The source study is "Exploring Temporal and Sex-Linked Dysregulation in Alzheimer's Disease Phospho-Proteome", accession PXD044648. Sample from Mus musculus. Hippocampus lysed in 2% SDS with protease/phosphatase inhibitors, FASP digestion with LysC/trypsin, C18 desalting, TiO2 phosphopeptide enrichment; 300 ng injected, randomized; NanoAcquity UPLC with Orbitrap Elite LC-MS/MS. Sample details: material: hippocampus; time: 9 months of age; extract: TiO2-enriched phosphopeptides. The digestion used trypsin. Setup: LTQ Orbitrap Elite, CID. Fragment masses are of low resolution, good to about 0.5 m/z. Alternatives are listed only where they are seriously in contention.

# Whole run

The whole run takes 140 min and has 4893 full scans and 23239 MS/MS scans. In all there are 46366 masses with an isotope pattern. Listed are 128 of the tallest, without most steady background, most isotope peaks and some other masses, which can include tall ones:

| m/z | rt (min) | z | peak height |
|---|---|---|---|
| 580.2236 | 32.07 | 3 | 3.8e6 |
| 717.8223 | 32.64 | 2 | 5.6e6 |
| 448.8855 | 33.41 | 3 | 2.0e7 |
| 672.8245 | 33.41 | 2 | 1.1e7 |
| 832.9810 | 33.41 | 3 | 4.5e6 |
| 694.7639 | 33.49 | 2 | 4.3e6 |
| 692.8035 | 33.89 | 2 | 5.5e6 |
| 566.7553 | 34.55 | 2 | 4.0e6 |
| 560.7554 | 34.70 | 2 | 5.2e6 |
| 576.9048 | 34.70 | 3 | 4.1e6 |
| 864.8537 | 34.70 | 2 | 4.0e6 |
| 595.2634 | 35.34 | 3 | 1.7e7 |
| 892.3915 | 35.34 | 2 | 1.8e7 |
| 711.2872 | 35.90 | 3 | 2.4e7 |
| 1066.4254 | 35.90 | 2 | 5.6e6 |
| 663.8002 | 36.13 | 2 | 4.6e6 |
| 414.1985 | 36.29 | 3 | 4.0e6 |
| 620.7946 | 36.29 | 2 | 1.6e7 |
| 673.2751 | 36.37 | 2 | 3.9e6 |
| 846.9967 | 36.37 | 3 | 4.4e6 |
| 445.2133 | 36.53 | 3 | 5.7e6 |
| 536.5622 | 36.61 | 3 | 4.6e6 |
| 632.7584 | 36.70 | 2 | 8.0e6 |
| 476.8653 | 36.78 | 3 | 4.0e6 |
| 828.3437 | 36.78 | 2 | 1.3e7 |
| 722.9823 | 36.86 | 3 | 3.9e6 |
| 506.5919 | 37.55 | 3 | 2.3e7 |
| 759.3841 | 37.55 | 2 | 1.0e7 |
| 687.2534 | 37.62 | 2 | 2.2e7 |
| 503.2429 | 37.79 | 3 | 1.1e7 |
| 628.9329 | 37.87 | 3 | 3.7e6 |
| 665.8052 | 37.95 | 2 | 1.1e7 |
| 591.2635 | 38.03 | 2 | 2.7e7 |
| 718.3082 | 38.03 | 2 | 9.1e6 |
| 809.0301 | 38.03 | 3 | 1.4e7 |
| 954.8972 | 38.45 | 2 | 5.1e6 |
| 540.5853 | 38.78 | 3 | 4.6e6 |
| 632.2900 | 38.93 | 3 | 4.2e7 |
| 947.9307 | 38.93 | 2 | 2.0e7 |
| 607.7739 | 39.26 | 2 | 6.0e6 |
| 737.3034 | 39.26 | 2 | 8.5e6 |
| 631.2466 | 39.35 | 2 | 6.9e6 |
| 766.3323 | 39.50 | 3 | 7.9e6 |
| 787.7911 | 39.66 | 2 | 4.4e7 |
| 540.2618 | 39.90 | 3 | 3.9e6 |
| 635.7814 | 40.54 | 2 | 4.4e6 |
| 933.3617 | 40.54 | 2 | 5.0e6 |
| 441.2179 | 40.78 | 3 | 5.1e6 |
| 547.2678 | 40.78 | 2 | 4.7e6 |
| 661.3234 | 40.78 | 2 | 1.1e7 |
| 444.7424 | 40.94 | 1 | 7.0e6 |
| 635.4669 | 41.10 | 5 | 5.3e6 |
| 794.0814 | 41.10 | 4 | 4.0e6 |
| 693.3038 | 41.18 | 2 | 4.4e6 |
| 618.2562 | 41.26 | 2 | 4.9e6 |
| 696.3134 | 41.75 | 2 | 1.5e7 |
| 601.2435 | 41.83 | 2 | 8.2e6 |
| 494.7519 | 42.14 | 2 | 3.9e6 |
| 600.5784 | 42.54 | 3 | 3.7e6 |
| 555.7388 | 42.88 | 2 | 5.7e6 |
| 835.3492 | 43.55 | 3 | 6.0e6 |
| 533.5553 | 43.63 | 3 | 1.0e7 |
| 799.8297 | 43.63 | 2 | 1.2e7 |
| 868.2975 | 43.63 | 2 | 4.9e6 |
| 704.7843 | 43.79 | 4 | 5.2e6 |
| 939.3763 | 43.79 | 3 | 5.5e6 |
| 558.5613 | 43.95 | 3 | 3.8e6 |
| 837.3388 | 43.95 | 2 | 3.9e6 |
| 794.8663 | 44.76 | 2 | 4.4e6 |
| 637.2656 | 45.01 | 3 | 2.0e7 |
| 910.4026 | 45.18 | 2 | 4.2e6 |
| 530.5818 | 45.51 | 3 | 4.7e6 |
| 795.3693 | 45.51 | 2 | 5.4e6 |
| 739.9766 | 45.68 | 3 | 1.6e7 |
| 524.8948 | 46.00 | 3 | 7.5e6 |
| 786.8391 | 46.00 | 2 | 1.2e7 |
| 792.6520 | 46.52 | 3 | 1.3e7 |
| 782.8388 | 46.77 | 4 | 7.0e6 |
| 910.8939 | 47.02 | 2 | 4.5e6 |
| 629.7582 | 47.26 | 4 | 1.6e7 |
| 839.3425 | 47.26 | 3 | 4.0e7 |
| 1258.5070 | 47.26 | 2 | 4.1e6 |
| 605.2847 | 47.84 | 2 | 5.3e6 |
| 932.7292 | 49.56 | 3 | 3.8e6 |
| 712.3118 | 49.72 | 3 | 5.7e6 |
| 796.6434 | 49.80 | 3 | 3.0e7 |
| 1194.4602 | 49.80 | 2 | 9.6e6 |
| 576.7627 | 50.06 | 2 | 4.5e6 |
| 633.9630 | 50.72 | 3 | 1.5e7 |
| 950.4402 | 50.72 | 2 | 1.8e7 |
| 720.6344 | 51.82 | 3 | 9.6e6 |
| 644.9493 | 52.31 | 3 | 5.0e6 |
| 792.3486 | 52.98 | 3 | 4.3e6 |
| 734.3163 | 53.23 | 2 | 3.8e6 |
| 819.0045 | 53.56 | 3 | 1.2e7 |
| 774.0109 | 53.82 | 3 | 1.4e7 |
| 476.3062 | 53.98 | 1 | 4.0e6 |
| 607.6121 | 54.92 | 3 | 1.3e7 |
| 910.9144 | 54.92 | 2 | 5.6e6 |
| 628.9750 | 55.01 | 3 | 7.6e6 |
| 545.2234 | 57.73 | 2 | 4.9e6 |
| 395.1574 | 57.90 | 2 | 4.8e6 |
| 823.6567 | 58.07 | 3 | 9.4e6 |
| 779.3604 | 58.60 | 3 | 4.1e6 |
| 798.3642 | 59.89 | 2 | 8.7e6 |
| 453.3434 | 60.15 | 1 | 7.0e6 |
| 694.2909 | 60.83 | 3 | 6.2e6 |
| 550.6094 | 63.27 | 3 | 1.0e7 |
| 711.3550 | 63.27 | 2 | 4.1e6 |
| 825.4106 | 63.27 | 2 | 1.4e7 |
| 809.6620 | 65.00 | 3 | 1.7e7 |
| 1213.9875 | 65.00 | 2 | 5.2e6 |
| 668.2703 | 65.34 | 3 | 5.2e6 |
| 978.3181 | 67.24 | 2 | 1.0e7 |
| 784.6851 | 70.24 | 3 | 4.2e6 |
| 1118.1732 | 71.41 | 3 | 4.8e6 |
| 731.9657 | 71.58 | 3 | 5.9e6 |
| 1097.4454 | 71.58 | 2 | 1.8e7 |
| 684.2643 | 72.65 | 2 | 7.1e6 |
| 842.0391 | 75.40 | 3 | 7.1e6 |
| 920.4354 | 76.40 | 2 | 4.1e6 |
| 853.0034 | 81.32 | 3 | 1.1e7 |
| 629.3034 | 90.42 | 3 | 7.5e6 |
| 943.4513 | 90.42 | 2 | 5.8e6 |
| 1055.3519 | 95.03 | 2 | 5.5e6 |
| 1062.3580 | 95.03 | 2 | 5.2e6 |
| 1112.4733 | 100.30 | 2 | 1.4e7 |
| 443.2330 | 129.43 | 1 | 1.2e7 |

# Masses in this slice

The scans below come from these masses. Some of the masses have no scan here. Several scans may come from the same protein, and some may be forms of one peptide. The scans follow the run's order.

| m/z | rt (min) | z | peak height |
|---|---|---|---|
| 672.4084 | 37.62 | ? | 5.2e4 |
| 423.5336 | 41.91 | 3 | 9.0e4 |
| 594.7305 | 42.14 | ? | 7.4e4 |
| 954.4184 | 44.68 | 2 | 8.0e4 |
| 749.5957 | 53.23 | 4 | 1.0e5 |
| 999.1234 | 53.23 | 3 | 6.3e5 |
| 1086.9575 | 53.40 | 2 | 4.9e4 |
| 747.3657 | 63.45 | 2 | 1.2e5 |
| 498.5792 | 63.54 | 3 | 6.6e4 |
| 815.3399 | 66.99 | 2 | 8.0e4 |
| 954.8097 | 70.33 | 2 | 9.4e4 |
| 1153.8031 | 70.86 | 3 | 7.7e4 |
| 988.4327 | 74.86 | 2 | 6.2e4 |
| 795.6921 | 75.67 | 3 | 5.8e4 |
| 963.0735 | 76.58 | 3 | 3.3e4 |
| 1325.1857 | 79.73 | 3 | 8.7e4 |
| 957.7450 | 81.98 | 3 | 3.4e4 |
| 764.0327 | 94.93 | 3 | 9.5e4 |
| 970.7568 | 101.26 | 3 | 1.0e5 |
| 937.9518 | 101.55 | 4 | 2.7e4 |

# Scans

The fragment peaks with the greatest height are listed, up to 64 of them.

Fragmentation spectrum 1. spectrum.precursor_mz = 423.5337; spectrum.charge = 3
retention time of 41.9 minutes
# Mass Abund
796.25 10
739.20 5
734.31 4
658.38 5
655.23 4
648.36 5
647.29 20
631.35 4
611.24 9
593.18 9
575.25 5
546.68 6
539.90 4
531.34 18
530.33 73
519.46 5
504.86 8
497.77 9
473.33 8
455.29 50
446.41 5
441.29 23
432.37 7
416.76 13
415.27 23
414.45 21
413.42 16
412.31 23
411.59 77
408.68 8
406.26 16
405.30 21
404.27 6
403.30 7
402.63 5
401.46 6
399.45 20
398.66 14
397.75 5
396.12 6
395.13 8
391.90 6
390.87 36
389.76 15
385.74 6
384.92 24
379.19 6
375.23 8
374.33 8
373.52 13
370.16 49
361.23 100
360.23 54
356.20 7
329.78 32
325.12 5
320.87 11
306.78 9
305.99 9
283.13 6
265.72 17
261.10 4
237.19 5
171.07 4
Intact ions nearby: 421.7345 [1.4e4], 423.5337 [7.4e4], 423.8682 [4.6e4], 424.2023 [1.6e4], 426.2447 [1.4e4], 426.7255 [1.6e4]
Assigned peaks: 261.10: y_2 +NK | 360.23: y_3 +V | 473.33: y_4 +I | 530.33: y_5 +G | 265.72: y_5^2 | 658.38: y_6 +Q | 329.78: y_6^2 | 611.24: b_6 | 305.99: b_6^2 | 739.20: b_7 +Q | 370.16: b_7^2 | 796.25: b_8 +G | 398.66: b_8^2 | 504.86: b_10^2 +IV | 395.13: b_4-H2O | 412.31: b_5-H3PO4 | 593.18: b_6-H2O | 361.23: b_7-H2O^2 | 389.76: b_8-H2O^2 | 455.29: b_9^2 or y_4-H2O | 390.87: p-H3PO4^3 | 531.34: y_5 M+1
ID: TGSS[Phospho]PTQGIVNK
Reliability: 60%
Competing matches: TGS[Phospho]SPTQGIVNK (prob. 25%); T[Phospho]GSSPTQGIVNK (prob. 15%)

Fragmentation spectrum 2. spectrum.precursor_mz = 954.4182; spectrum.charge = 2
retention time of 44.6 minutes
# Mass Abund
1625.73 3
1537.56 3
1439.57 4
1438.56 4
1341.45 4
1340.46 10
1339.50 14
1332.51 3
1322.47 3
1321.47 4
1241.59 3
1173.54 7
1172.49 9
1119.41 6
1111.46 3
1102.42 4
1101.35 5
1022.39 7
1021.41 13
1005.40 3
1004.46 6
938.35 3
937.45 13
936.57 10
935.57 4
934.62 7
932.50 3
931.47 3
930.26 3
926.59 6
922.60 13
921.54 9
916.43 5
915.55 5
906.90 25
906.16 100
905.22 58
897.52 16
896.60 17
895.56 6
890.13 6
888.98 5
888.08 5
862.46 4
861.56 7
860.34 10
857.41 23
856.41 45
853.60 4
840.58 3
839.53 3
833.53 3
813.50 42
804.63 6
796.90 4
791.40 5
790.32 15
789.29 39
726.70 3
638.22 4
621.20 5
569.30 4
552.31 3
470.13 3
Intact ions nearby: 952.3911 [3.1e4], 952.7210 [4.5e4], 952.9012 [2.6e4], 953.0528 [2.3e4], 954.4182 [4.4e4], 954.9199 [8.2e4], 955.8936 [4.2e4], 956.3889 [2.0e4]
Assigned peaks: 621.20: y_5 | 789.29: y_7 +PA | 860.34: y_8 +A | 1172.49: y_11 +PQS | 1339.50: y_12 +S[Phospho] | 1438.56: y_13 +V | 1537.56: y_14 +V | 470.13: b_5 | 569.30: b_6 +V | 1119.41: b_11 | 1241.59: y_12-H3PO4 | 1321.47: y_12-H2O | 552.31: b_6-NH3 | 638.22: b_7-H3PO4 | 1021.41: b_11-H3PO4 | 1101.35: b_11-H2O | 905.22: p-H3PO4^2 | 790.32: y_7 M+1 | 1022.39: b_11-H3PO4 M+1 | 1173.54: y_11 M+1
ID: NAGQVVS[Phospho]PQSAPAC[Carbamidomethyl]AENK
Reliability: 98%

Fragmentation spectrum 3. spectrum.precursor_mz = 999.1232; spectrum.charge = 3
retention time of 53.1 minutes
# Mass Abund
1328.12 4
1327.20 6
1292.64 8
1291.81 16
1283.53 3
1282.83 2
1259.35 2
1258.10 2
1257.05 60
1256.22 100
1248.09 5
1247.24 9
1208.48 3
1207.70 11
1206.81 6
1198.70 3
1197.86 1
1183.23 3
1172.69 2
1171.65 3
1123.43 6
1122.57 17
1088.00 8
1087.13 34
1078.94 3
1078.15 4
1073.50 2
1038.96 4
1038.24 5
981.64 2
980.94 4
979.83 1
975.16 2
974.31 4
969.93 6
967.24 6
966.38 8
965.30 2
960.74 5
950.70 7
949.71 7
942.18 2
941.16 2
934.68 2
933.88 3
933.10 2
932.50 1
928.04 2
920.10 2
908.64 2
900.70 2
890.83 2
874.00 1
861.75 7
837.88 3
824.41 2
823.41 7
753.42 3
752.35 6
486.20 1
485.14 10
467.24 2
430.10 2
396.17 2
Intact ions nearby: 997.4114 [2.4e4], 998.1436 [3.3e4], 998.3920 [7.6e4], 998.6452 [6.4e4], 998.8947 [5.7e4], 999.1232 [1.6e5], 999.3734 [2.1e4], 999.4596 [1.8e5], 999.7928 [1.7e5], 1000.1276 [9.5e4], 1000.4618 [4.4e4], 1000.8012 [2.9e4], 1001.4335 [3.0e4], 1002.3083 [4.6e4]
Assigned peaks: 1087.13: y_21^2 | 1122.57: y_22^2 +A | 1207.70: y_24^2 +AV | 1256.22: y_25^2 +P | 1291.81: y_26^2 +A | 1327.20: y_27^2 +A | 485.14: b_6 | 752.35: b_9 +PAV | 823.41: b_10 +A | 1073.50: y_22-H3PO4^2 | 1247.24: y_25-H2O^2 | 467.24: b_6-H2O | 486.20: b_6 M+1 | 753.42: b_9 M+1 | 824.41: b_10 M+1
ID: AEAAAAPAVAPGPAQPGHVS[Phospho]PTPATTS[Phospho]PGEK
Reliability: 65%
Competing matches: AEAAAAPAVAPGPAQPGHVS[Phospho]PTPAT[Phospho]TSPGEK (prob. 10%); AEAAAAPAVAPGPAQPGHVS[Phospho]PTPATT[Phospho]SPGEK (prob. 5%)

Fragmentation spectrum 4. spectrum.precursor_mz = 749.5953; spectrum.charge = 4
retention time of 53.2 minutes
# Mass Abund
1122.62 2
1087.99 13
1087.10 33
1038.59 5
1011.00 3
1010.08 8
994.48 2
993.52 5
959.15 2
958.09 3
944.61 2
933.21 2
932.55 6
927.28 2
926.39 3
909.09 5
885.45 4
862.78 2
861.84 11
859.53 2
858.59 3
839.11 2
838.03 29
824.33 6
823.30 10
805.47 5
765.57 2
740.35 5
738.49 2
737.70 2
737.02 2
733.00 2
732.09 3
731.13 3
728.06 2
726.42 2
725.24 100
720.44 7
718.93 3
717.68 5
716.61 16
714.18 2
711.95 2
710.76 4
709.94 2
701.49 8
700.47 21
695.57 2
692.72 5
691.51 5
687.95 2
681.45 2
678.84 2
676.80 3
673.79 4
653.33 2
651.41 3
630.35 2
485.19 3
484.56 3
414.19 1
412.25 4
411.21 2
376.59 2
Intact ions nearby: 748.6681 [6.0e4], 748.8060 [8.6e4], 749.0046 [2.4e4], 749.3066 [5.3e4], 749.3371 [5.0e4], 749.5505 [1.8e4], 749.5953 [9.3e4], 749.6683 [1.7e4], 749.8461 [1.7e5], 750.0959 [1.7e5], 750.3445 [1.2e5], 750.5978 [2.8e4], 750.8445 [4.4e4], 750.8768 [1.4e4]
Assigned peaks: 716.61: y_13^2 | 861.84: y_16^2 +PGH | 1010.08: y_19^2 +PAQ | 1087.10: y_21^2 +PG | 838.03: y_25^3 | 485.19: b_6 | 823.30: b_10 | 725.24: p-H3PO4^4 | 824.33: b_10 M+1
ID: AEAAAAPAVAPGPAQPGHVS[Phospho]PTPATTS[Phospho]PGEK
Reliability: 60%
Competing matches: AEAAAAPAVAPGPAQPGHVS[Phospho]PT[Phospho]PATTSPGEK (prob. 10%); AEAAAAPAVAPGPAQPGHVSPT[Phospho]PATTS[Phospho]PGEK (prob. 10%); AEAAAAPAVAPGPAQPGHVS[Phospho]PTPATT[Phospho]SPGEK (prob. 5%)

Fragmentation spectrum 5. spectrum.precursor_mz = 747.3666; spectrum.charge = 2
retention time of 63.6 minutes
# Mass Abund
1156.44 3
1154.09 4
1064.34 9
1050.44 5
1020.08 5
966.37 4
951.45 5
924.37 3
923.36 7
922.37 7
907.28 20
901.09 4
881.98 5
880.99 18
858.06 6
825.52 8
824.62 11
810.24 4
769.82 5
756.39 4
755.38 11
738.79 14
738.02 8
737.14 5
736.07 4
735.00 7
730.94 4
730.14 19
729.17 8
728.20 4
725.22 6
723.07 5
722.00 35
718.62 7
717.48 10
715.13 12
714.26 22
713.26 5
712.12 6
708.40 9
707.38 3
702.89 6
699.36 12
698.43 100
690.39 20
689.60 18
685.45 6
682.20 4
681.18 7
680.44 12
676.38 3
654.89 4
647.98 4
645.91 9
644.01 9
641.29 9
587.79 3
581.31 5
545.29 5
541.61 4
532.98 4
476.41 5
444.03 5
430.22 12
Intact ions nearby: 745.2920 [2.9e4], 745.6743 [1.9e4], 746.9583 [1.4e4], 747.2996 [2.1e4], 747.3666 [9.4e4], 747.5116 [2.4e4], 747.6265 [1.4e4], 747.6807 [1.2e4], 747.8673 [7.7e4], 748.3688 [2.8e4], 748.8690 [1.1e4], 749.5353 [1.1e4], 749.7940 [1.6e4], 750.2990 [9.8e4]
Assigned peaks: 430.22: y_4 | 545.29: y_5 +D | 755.38: y_7 +PL | 922.37: y_8 +S[Phospho] | 1050.44: y_9 +K | 690.39: y_12^2 +AEE | 444.03: b_4 | 1064.34: b_9 | 645.91: y_11-H2O^2 | 966.37: b_9-H3PO4 | 698.43: p-H3PO4^2 | 756.39: y_7 M+1
ID: NAEEKS[Phospho]PLDAVLK
Reliability: 99%

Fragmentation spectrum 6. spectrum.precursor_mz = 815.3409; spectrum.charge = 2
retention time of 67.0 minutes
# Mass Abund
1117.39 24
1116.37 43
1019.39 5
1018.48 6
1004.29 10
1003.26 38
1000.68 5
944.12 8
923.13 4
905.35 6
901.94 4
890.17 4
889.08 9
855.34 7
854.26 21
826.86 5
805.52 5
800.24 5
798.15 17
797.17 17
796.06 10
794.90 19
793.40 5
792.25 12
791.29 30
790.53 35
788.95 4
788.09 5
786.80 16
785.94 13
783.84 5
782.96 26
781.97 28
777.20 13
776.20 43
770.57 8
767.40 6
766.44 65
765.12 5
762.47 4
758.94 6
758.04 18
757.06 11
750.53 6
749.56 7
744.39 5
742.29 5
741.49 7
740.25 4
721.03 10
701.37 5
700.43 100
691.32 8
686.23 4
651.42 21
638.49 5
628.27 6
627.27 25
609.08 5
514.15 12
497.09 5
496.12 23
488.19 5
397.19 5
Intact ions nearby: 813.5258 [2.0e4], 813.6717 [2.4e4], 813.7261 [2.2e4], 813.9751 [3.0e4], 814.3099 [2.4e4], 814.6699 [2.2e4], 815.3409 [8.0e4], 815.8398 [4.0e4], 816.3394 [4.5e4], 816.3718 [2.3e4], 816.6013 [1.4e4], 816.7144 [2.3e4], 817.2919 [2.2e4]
Assigned peaks: 776.20: y_6 | 1003.26: y_8 +NI | 1116.37: y_9 +I | 700.43: y_12^2 +PSV | 514.15: b_5 | 627.27: b_6 +I | 854.26: b_8 +NI | 905.35: y_8-H3PO4 | 1018.48: y_9-H3PO4 | 651.42: y_12-H3PO4^2 | 691.32: y_12-H2O^2 | 397.19: b_4-H2O | 496.12: b_5-H2O | 766.44: p-H3PO4^2 | 628.27: b_6 M+1 | 777.20: y_6 M+1 | 855.34: b_8 M+1 | 1019.39: y_9-H3PO4 M+1 | 1117.39: y_9 M+1
ID: DDPSVINIS[Phospho]DEMSK
Reliability: 55%
Competing matches: DDPSVINISDEMS[Phospho]K (prob. 45%)

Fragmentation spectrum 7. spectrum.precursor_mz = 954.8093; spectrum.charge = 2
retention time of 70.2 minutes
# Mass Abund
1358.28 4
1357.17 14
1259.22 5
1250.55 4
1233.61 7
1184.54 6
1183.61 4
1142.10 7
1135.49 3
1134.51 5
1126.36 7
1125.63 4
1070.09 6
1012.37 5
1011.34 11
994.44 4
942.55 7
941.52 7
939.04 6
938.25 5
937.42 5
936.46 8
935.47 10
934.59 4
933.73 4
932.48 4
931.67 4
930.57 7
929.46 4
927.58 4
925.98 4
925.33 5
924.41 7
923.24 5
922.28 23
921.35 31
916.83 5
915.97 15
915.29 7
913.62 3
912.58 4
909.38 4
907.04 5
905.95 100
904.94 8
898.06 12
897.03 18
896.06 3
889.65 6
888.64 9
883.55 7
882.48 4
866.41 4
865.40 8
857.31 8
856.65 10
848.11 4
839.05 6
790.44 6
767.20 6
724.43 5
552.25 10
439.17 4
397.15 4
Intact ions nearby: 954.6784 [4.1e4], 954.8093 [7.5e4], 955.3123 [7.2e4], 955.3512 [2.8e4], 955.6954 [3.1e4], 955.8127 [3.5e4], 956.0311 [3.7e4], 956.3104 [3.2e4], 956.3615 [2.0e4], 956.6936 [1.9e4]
Assigned peaks: 898.06: y_7 | 1142.10: y_9 +DE | 1357.17: y_11 +SQ | 439.17: b_3 +YFQ | 552.25: b_4 +I | 767.20: b_6 +SQ | 1011.34: b_8 +DE | 1126.36: b_9 +D | 1259.22: y_11-H3PO4 | 905.95: p-H3PO4^2 | 1012.37: b_8 M+1 | 1358.28: y_11 M+1
ID: YFQISQDEDGS[Phospho]ES[Phospho]ED
Reliability: 99%

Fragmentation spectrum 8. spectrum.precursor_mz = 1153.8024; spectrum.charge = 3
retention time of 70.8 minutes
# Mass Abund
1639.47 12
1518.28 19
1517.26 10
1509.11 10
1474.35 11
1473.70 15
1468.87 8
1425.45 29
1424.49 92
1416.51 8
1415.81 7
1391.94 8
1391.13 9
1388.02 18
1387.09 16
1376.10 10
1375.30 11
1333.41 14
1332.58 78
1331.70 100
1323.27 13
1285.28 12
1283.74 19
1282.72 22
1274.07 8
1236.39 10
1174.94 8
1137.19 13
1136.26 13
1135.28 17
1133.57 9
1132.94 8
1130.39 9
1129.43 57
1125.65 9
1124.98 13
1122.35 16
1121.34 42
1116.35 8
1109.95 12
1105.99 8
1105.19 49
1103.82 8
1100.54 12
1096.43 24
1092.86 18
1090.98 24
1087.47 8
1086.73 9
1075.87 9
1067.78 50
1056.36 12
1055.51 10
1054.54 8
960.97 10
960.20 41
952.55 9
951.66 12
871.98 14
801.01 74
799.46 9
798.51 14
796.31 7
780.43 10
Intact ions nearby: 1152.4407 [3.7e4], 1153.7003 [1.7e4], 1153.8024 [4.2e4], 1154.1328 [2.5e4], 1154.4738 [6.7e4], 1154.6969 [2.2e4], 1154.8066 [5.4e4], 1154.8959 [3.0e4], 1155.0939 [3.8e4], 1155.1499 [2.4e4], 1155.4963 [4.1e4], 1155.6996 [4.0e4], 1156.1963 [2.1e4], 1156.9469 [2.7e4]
Assigned peaks: 1331.70: y_23^2 | 1517.26: y_27^2 | 1116.35: y_30^3 +ALE | 798.51: b_8 | 1105.19: y_20-H3PO4^2 | 1274.07: y_22-H2O^2 | 1375.30: y_25-H3PO4^2 | 780.43: b_8-H2O | 1282.72: y_23-H3PO4^2 or y_22^2 | 1424.49: y_25^2 or y_26-H3PO4^2 | 1473.70: y_26^2 or b_27^2 | 1121.34: p-H3PO4^3 | 799.46: b_8 M+1
ID: IALESVGQPEEQM[Oxidation]ESGNC[Carbamidomethyl]SGGDDDWTHLSS[Phospho]K
Reliability: 20%
Competing matches: IALESVGQPEEQM[Oxidation]ESGNC[Carbamidomethyl]SGGDDDWTHLS[Phospho]SK (prob. 20%); IALESVGQPEEQM[Oxidation]ESGNC[Carbamidomethyl]S[Phospho]GGDDDWTHLSSK (prob. 20%); IALESVGQPEEQM[Oxidation]ES[Phospho]GNC[Carbamidomethyl]SGGDDDWTHLSSK (prob. 15%)

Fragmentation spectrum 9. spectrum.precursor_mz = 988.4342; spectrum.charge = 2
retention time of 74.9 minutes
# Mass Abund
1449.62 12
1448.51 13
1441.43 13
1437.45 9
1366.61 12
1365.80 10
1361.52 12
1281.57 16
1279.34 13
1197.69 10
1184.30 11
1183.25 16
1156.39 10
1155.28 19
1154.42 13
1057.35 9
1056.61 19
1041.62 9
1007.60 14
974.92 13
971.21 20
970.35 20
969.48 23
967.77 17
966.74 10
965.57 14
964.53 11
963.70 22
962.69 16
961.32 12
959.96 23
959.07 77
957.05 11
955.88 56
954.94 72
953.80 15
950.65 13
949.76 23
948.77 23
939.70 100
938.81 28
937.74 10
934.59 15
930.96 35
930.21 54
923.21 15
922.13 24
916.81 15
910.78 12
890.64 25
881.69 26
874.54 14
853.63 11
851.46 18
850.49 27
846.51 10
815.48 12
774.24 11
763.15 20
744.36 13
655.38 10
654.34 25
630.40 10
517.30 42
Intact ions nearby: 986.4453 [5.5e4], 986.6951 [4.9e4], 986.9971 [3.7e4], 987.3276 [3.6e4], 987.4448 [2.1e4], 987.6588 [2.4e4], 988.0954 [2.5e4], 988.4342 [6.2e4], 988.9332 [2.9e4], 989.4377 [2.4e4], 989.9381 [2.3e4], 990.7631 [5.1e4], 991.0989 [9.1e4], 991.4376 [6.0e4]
Assigned peaks: 517.30: y_5 | 630.40: y_6 +I | 744.36: y_7 +N | 815.48: y_8 +A | 1281.57: y_12 | 1448.51: y_13 +S[Phospho] | 874.54: y_16^2 +AEV | 1361.52: b_13-H3PO4 | 939.70: p-H3PO4^2
ID: EVAEVS[Phospho]PMS[Phospho]AANISIAAR
Reliability: 99%

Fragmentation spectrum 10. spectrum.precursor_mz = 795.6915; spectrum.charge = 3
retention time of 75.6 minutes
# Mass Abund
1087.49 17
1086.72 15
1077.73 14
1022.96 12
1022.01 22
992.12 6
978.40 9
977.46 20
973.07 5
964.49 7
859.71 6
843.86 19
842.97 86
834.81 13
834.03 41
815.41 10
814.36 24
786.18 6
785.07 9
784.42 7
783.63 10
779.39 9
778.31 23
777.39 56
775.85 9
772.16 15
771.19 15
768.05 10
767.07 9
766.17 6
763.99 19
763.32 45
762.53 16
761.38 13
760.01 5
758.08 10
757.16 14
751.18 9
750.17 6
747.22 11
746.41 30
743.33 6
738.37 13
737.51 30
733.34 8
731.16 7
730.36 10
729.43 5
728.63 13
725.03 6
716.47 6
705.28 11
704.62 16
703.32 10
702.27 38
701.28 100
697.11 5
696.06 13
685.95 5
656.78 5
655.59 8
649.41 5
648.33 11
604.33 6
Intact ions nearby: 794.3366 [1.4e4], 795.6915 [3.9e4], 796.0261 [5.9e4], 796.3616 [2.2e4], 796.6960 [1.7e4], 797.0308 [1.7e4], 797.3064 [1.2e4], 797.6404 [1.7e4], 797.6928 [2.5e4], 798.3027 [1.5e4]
Assigned peaks: 604.33: y_5 | 701.28: y_6 +P | 814.36: y_7 +I | 977.46: y_8 +Y | 768.05: y_13^2 | 648.33: b_12^2 | 842.97: b_15^2 +IYI | 737.51: b_14-H3PO4^2 | 777.39: b_14-H2O^2 | 834.03: b_15-H2O^2 | 763.32: p-H3PO4^3 | 702.27: y_6 M+1 | 815.41: y_7 M+1 | 978.40: y_8 M+1
ID: HS[Phospho]SATESADSIEIYIPEAQTR
Reliability: 25%
Competing matches: HSS[Phospho]ATESADSIEIYIPEAQTR (prob. 25%); HSSATES[Phospho]ADSIEIYIPEAQTR (prob. 20%); HSSAT[Phospho]ESADSIEIYIPEAQTR (prob. 10%)

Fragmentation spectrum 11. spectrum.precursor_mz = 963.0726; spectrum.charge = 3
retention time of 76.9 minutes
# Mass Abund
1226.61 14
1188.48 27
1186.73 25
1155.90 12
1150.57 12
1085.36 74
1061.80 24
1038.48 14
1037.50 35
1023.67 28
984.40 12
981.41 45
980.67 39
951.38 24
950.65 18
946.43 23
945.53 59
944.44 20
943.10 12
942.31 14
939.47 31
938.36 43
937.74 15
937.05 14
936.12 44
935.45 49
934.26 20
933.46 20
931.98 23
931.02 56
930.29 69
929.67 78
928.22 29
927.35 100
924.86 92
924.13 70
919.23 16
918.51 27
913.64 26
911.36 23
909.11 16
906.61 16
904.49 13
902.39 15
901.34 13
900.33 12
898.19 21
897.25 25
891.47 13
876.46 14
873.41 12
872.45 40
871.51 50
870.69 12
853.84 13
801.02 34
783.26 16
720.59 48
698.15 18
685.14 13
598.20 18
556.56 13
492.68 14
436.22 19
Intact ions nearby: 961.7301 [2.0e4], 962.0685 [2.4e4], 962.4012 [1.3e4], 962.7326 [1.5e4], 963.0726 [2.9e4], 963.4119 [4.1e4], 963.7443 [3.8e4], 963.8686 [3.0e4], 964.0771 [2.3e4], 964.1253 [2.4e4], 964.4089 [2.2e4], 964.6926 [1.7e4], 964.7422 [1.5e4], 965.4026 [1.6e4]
Assigned peaks: 871.51: y_7 | 984.40: y_8 +L | 945.53: y_16^2 | 1037.50: y_18^2 +LA | 1186.73: y_20^2 +S[Phospho]M | 927.35: b_7 | 900.33: b_8-H3PO4 | 1226.61: b_22-H3PO4^2 | 981.41: y_17^2 or b_8-NH3 | 930.29: p-H3PO4^3 | 928.22: b_7 M+1
ID: EEEQS[Phospho]MLAM[Oxidation]EDEGTVQLPLEGHYR
Reliability: 90%

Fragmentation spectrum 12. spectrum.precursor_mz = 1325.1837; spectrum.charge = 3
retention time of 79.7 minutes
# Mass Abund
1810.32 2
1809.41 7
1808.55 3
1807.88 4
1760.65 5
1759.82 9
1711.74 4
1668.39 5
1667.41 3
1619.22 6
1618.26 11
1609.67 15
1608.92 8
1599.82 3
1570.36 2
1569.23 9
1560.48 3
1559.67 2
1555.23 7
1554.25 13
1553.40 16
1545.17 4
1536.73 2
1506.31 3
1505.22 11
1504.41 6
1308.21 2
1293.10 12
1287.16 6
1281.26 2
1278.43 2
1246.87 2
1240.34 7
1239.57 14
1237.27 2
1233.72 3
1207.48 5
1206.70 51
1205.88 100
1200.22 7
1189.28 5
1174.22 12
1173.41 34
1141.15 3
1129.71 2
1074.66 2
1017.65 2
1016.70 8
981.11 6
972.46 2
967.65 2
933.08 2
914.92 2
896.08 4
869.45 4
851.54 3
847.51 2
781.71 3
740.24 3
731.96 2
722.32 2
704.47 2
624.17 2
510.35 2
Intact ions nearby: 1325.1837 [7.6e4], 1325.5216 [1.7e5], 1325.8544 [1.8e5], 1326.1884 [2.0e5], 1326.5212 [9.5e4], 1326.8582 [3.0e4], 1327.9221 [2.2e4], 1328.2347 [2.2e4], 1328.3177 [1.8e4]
Assigned peaks: 972.46: y_7 | 1560.48: y_12 | 896.08: y_14^2 +DD | 981.11: y_16^2 +GL | 1016.70: y_17^2 +A | 1189.28: y_20^2 +TED | 1553.40: y_26^2 | 1667.41: y_28^2 +VE | 1173.41: y_30^3 +PS | 1807.88: y_31^2 +P | 1205.88: y_31^3 | 1239.57: y_32^3 +T | 740.24: b_7 | 869.45: b_8 +E | 731.96: y_12-H3PO4^2 | 1809.41: y_32-H3PO4^2 | 722.32: b_7-H2O | 1608.92: y_27-H2O^2 or y_27-NH3^2
ID: EETPPSVEPEEEEDTEDAGLDDWEAMAS[Phospho]DEEREK
Reliability: 90%

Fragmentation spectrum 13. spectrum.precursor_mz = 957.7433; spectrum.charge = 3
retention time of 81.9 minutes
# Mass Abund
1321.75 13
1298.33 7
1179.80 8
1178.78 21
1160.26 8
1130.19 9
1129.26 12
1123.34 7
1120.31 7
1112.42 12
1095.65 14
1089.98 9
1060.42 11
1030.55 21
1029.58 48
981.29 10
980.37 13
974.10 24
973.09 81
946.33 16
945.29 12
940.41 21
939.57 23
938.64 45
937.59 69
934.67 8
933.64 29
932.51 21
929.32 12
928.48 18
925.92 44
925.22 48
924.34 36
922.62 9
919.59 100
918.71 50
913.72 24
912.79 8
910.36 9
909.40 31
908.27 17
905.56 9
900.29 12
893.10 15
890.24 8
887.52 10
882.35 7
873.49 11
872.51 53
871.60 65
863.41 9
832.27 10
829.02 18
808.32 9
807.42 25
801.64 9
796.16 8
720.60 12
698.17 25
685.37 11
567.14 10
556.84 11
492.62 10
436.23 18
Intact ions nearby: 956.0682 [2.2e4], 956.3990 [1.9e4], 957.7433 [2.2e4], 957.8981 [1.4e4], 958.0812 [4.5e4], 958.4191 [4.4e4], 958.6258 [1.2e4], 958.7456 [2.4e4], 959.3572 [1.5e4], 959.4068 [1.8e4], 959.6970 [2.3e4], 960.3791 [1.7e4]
Compared with scan 11, this peptide measures about 15.99 Da lighter. Moved by the same mass, divided by the ion's charge: that scan's y_16^2 to 937.59, y_18^2 to 1029.58, y_20^2 to 1178.78.
Assigned peaks: 436.23: y_7^2 | 556.84: y_9^2 +QL | 685.37: y_12^2 +GTV | 807.42: y_14^2 +DE | 937.59: y_16^2 +ME | 973.09: y_17^2 +A | 1029.58: y_18^2 +L | 1178.78: y_20^2 +S[Phospho]M | 1129.26: b_9 | 1298.33: y_22-H2O^2 | 882.35: y_23-H3PO4^3 | 900.29: b_8-H3PO4 | 980.37: b_8-H2O | 1160.26: b_10-H3PO4 | 796.16: b_6-H2O or y_21-H3PO4^3 | 871.60: y_7 or b_15-H2O^2 | 1112.42: y_9 or b_9-NH3 | 925.22: p-H3PO4^3 | 1130.19: b_9 M+1
ID: EEEQS[Phospho]MLAMEDEGTVQLPLEGHYR
Reliability: 90%

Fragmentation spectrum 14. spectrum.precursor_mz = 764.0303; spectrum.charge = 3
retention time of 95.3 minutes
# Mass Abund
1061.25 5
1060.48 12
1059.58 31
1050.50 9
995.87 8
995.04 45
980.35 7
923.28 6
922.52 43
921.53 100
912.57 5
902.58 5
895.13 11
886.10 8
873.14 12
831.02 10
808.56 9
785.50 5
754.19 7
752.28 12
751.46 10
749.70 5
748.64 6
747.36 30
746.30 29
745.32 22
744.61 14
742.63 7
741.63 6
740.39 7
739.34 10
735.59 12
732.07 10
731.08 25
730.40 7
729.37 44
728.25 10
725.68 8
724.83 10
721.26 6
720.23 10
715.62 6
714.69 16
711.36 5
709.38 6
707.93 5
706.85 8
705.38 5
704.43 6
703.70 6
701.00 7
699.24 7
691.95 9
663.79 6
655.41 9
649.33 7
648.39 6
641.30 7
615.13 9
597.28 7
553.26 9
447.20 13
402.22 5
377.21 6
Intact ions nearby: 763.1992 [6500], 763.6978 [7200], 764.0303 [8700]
Assigned peaks: nothing assigned
ID: unknown

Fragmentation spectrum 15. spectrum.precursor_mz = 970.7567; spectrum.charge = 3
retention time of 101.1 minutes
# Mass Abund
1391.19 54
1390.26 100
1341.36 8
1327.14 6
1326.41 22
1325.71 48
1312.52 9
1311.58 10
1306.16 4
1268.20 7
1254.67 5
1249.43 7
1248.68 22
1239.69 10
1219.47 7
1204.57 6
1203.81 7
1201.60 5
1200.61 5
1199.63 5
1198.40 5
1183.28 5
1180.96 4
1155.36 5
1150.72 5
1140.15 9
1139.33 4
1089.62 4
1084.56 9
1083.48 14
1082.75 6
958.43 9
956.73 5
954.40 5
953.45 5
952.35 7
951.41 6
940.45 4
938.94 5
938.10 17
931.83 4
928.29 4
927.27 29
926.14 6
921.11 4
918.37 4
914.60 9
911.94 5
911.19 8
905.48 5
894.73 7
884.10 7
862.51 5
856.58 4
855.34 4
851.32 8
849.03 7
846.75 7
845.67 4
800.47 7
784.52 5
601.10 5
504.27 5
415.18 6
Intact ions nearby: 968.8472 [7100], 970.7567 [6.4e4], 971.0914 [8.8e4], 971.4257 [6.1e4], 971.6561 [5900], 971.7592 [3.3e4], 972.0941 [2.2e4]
Assigned peaks: 504.27: y_4 | 1089.62: y_9 | 800.47: y_13^2 | 914.60: y_15^2 +DL | 1150.72: y_19^2 | 1248.68: y_21^2 +PV | 415.18: b_4 | 855.34: b_8 | 1083.48: b_10 +DI | 1198.40: b_11 +D | 1311.58: b_12 +L | 1268.20: b_22^2 | 1325.71: b_23^2 +D | 1390.26: b_24^2 +E | 958.43: y_8-H2O | 1201.60: y_10-NH3 | 1239.69: y_21-H2O^2 | 952.35: b_9-H2O | 862.51: b_16-H3PO4^2 | 1341.36: b_24-H3PO4^2 | 938.10: p-H3PO4^3 | 953.45: b_9-H2O M+1 | 1084.56: b_10 M+1 | 1312.52: b_12 M+1
ID: DGELPVEDDIDLS[Phospho]DVELDDLEKDEL
Reliability: 99%

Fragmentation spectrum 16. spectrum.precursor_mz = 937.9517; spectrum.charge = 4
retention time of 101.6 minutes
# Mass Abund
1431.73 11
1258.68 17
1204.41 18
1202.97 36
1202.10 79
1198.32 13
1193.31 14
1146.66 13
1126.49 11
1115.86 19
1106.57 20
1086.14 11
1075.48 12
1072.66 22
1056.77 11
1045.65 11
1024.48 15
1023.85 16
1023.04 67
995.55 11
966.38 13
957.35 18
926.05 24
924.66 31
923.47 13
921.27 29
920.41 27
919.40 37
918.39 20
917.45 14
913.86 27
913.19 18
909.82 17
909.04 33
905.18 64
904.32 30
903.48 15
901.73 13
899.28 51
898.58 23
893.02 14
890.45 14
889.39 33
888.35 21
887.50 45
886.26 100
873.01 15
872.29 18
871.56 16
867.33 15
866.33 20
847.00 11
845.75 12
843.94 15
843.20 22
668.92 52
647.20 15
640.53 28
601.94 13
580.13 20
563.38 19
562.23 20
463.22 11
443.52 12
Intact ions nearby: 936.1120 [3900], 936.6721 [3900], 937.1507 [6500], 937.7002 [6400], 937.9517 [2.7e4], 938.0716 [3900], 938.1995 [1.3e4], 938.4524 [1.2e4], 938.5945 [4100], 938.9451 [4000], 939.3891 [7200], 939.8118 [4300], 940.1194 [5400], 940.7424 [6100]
Assigned peaks: 647.20: y_6 | 886.26: y_9 +PAA | 640.53: y_14^2 | 668.92: y_15^2 +G | 909.04: y_19^2 | 1023.04: y_21^2 +LD | 1072.66: y_22^2 +V | 1115.86: y_23^2 +S | 1202.10: y_25^2 +N[Deamidated]G | 1258.68: y_26^2 +L | 580.13: b_5 | 917.45: y_20-H3PO4^2 | 463.22: b_4-H2O | 562.23: b_5-H2O | 966.38: y_20^2 or b_19^2
ID: FFVSVPGNVLATLN[Deamidated]GSVLDS[Phospho]PSEGPGPAAPAADAEGQK selected as M+1
Reliability: 80%
Competing matches: FFVSVPGN[Deamidated]VLATLNGSVLDS[Phospho]PSEGPGPAAPAADAEGQK selected as M+1 (prob. 5%)

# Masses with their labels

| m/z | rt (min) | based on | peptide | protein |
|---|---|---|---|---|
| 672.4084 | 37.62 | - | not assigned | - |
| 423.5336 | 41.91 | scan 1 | TGSS[Phospho]PTQGIVNK (site uncertain) | Mapk8ip3 |
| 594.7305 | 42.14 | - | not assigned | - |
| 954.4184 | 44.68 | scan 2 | NAGQVVS[Phospho]PQSAPAC[Carbamidomethyl]AENK | Slc4a10 |
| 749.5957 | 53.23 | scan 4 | AEAAAAPAVAPGPAQPGHVS[Phospho]PTPATTS[Phospho]PGEK (site uncertain) | Numbl |
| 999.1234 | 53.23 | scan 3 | AEAAAAPAVAPGPAQPGHVS[Phospho]PTPATTS[Phospho]PGEK (uncertain) | Numbl, if the peptide is right |
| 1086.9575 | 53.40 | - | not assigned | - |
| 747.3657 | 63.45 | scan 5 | NAEEKS[Phospho]PLDAVLK | a variant or close relative of Cacna1b |
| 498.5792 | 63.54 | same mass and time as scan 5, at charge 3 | NAEEKS[Phospho]PLDAVLK | a variant or close relative of Cacna1b |
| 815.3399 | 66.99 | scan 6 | DDPSVINIS[Phospho]DEMSK (site uncertain) | Slc4a10 |
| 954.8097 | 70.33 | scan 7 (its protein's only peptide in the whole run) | YFQISQDEDGS[Phospho]ES[Phospho]ED | Rpl22l1 (rests on one peptide) |
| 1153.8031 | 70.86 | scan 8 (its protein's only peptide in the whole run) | IALESVGQPEEQM[Oxidation]ESGNC[Carbamidomethyl]SGGDDDWTHLSS[Phospho]K (only a guess) | Sqstm1, if the peptide is right (rests on one peptide) |
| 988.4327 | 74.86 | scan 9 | EVAEVS[Phospho]PMS[Phospho]AANISIAAR | Cacna1b |
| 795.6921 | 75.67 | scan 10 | HS[Phospho]SATESADSIEIYIPEAQTR (site uncertain) | Dlgap3 |
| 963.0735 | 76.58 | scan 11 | EEEQS[Phospho]MLAM[Oxidation]EDEGTVQLPLEGHYR | Slc4a10 |
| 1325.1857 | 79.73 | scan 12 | EETPPSVEPEEEEDTEDAGLDDWEAMAS[Phospho]DEEREK | Eif5b |
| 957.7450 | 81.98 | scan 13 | EEEQS[Phospho]MLAMEDEGTVQLPLEGHYR | Slc4a10 |
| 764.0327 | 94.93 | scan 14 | not assigned | - |
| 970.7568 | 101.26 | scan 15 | DGELPVEDDIDLS[Phospho]DVELDDLEKDEL | Pdia6 |
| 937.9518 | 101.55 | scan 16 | FFVSVPGNVLATLN[Deamidated]GSVLDS[Phospho]PSEGPGPAAPAADAEGQK selected as M+1 (uncertain) | Mapk8ip3 |

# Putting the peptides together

- Scans 1 and 16: 2 peptides of C-Jun-amino-terminal kinase-interacting protein 3 (Mapk8ip3, Q9ESN9). These scans cover residues 363-374 and 1242-1279 of its 1337 residues.
- Scans 2, 6, 11 and 13: 3 peptides of Sodium-driven chloride bicarbonate exchanger (Slc4a10, Q5DTL9). These scans cover residues 255-272 and 1053-1090 of its 1118 residues.
- Scans 5 and 9: 2 peptides of Voltage-dependent N-type calcium channel subunit alpha-1B (Cacna1b, O55017) or of its close relatives.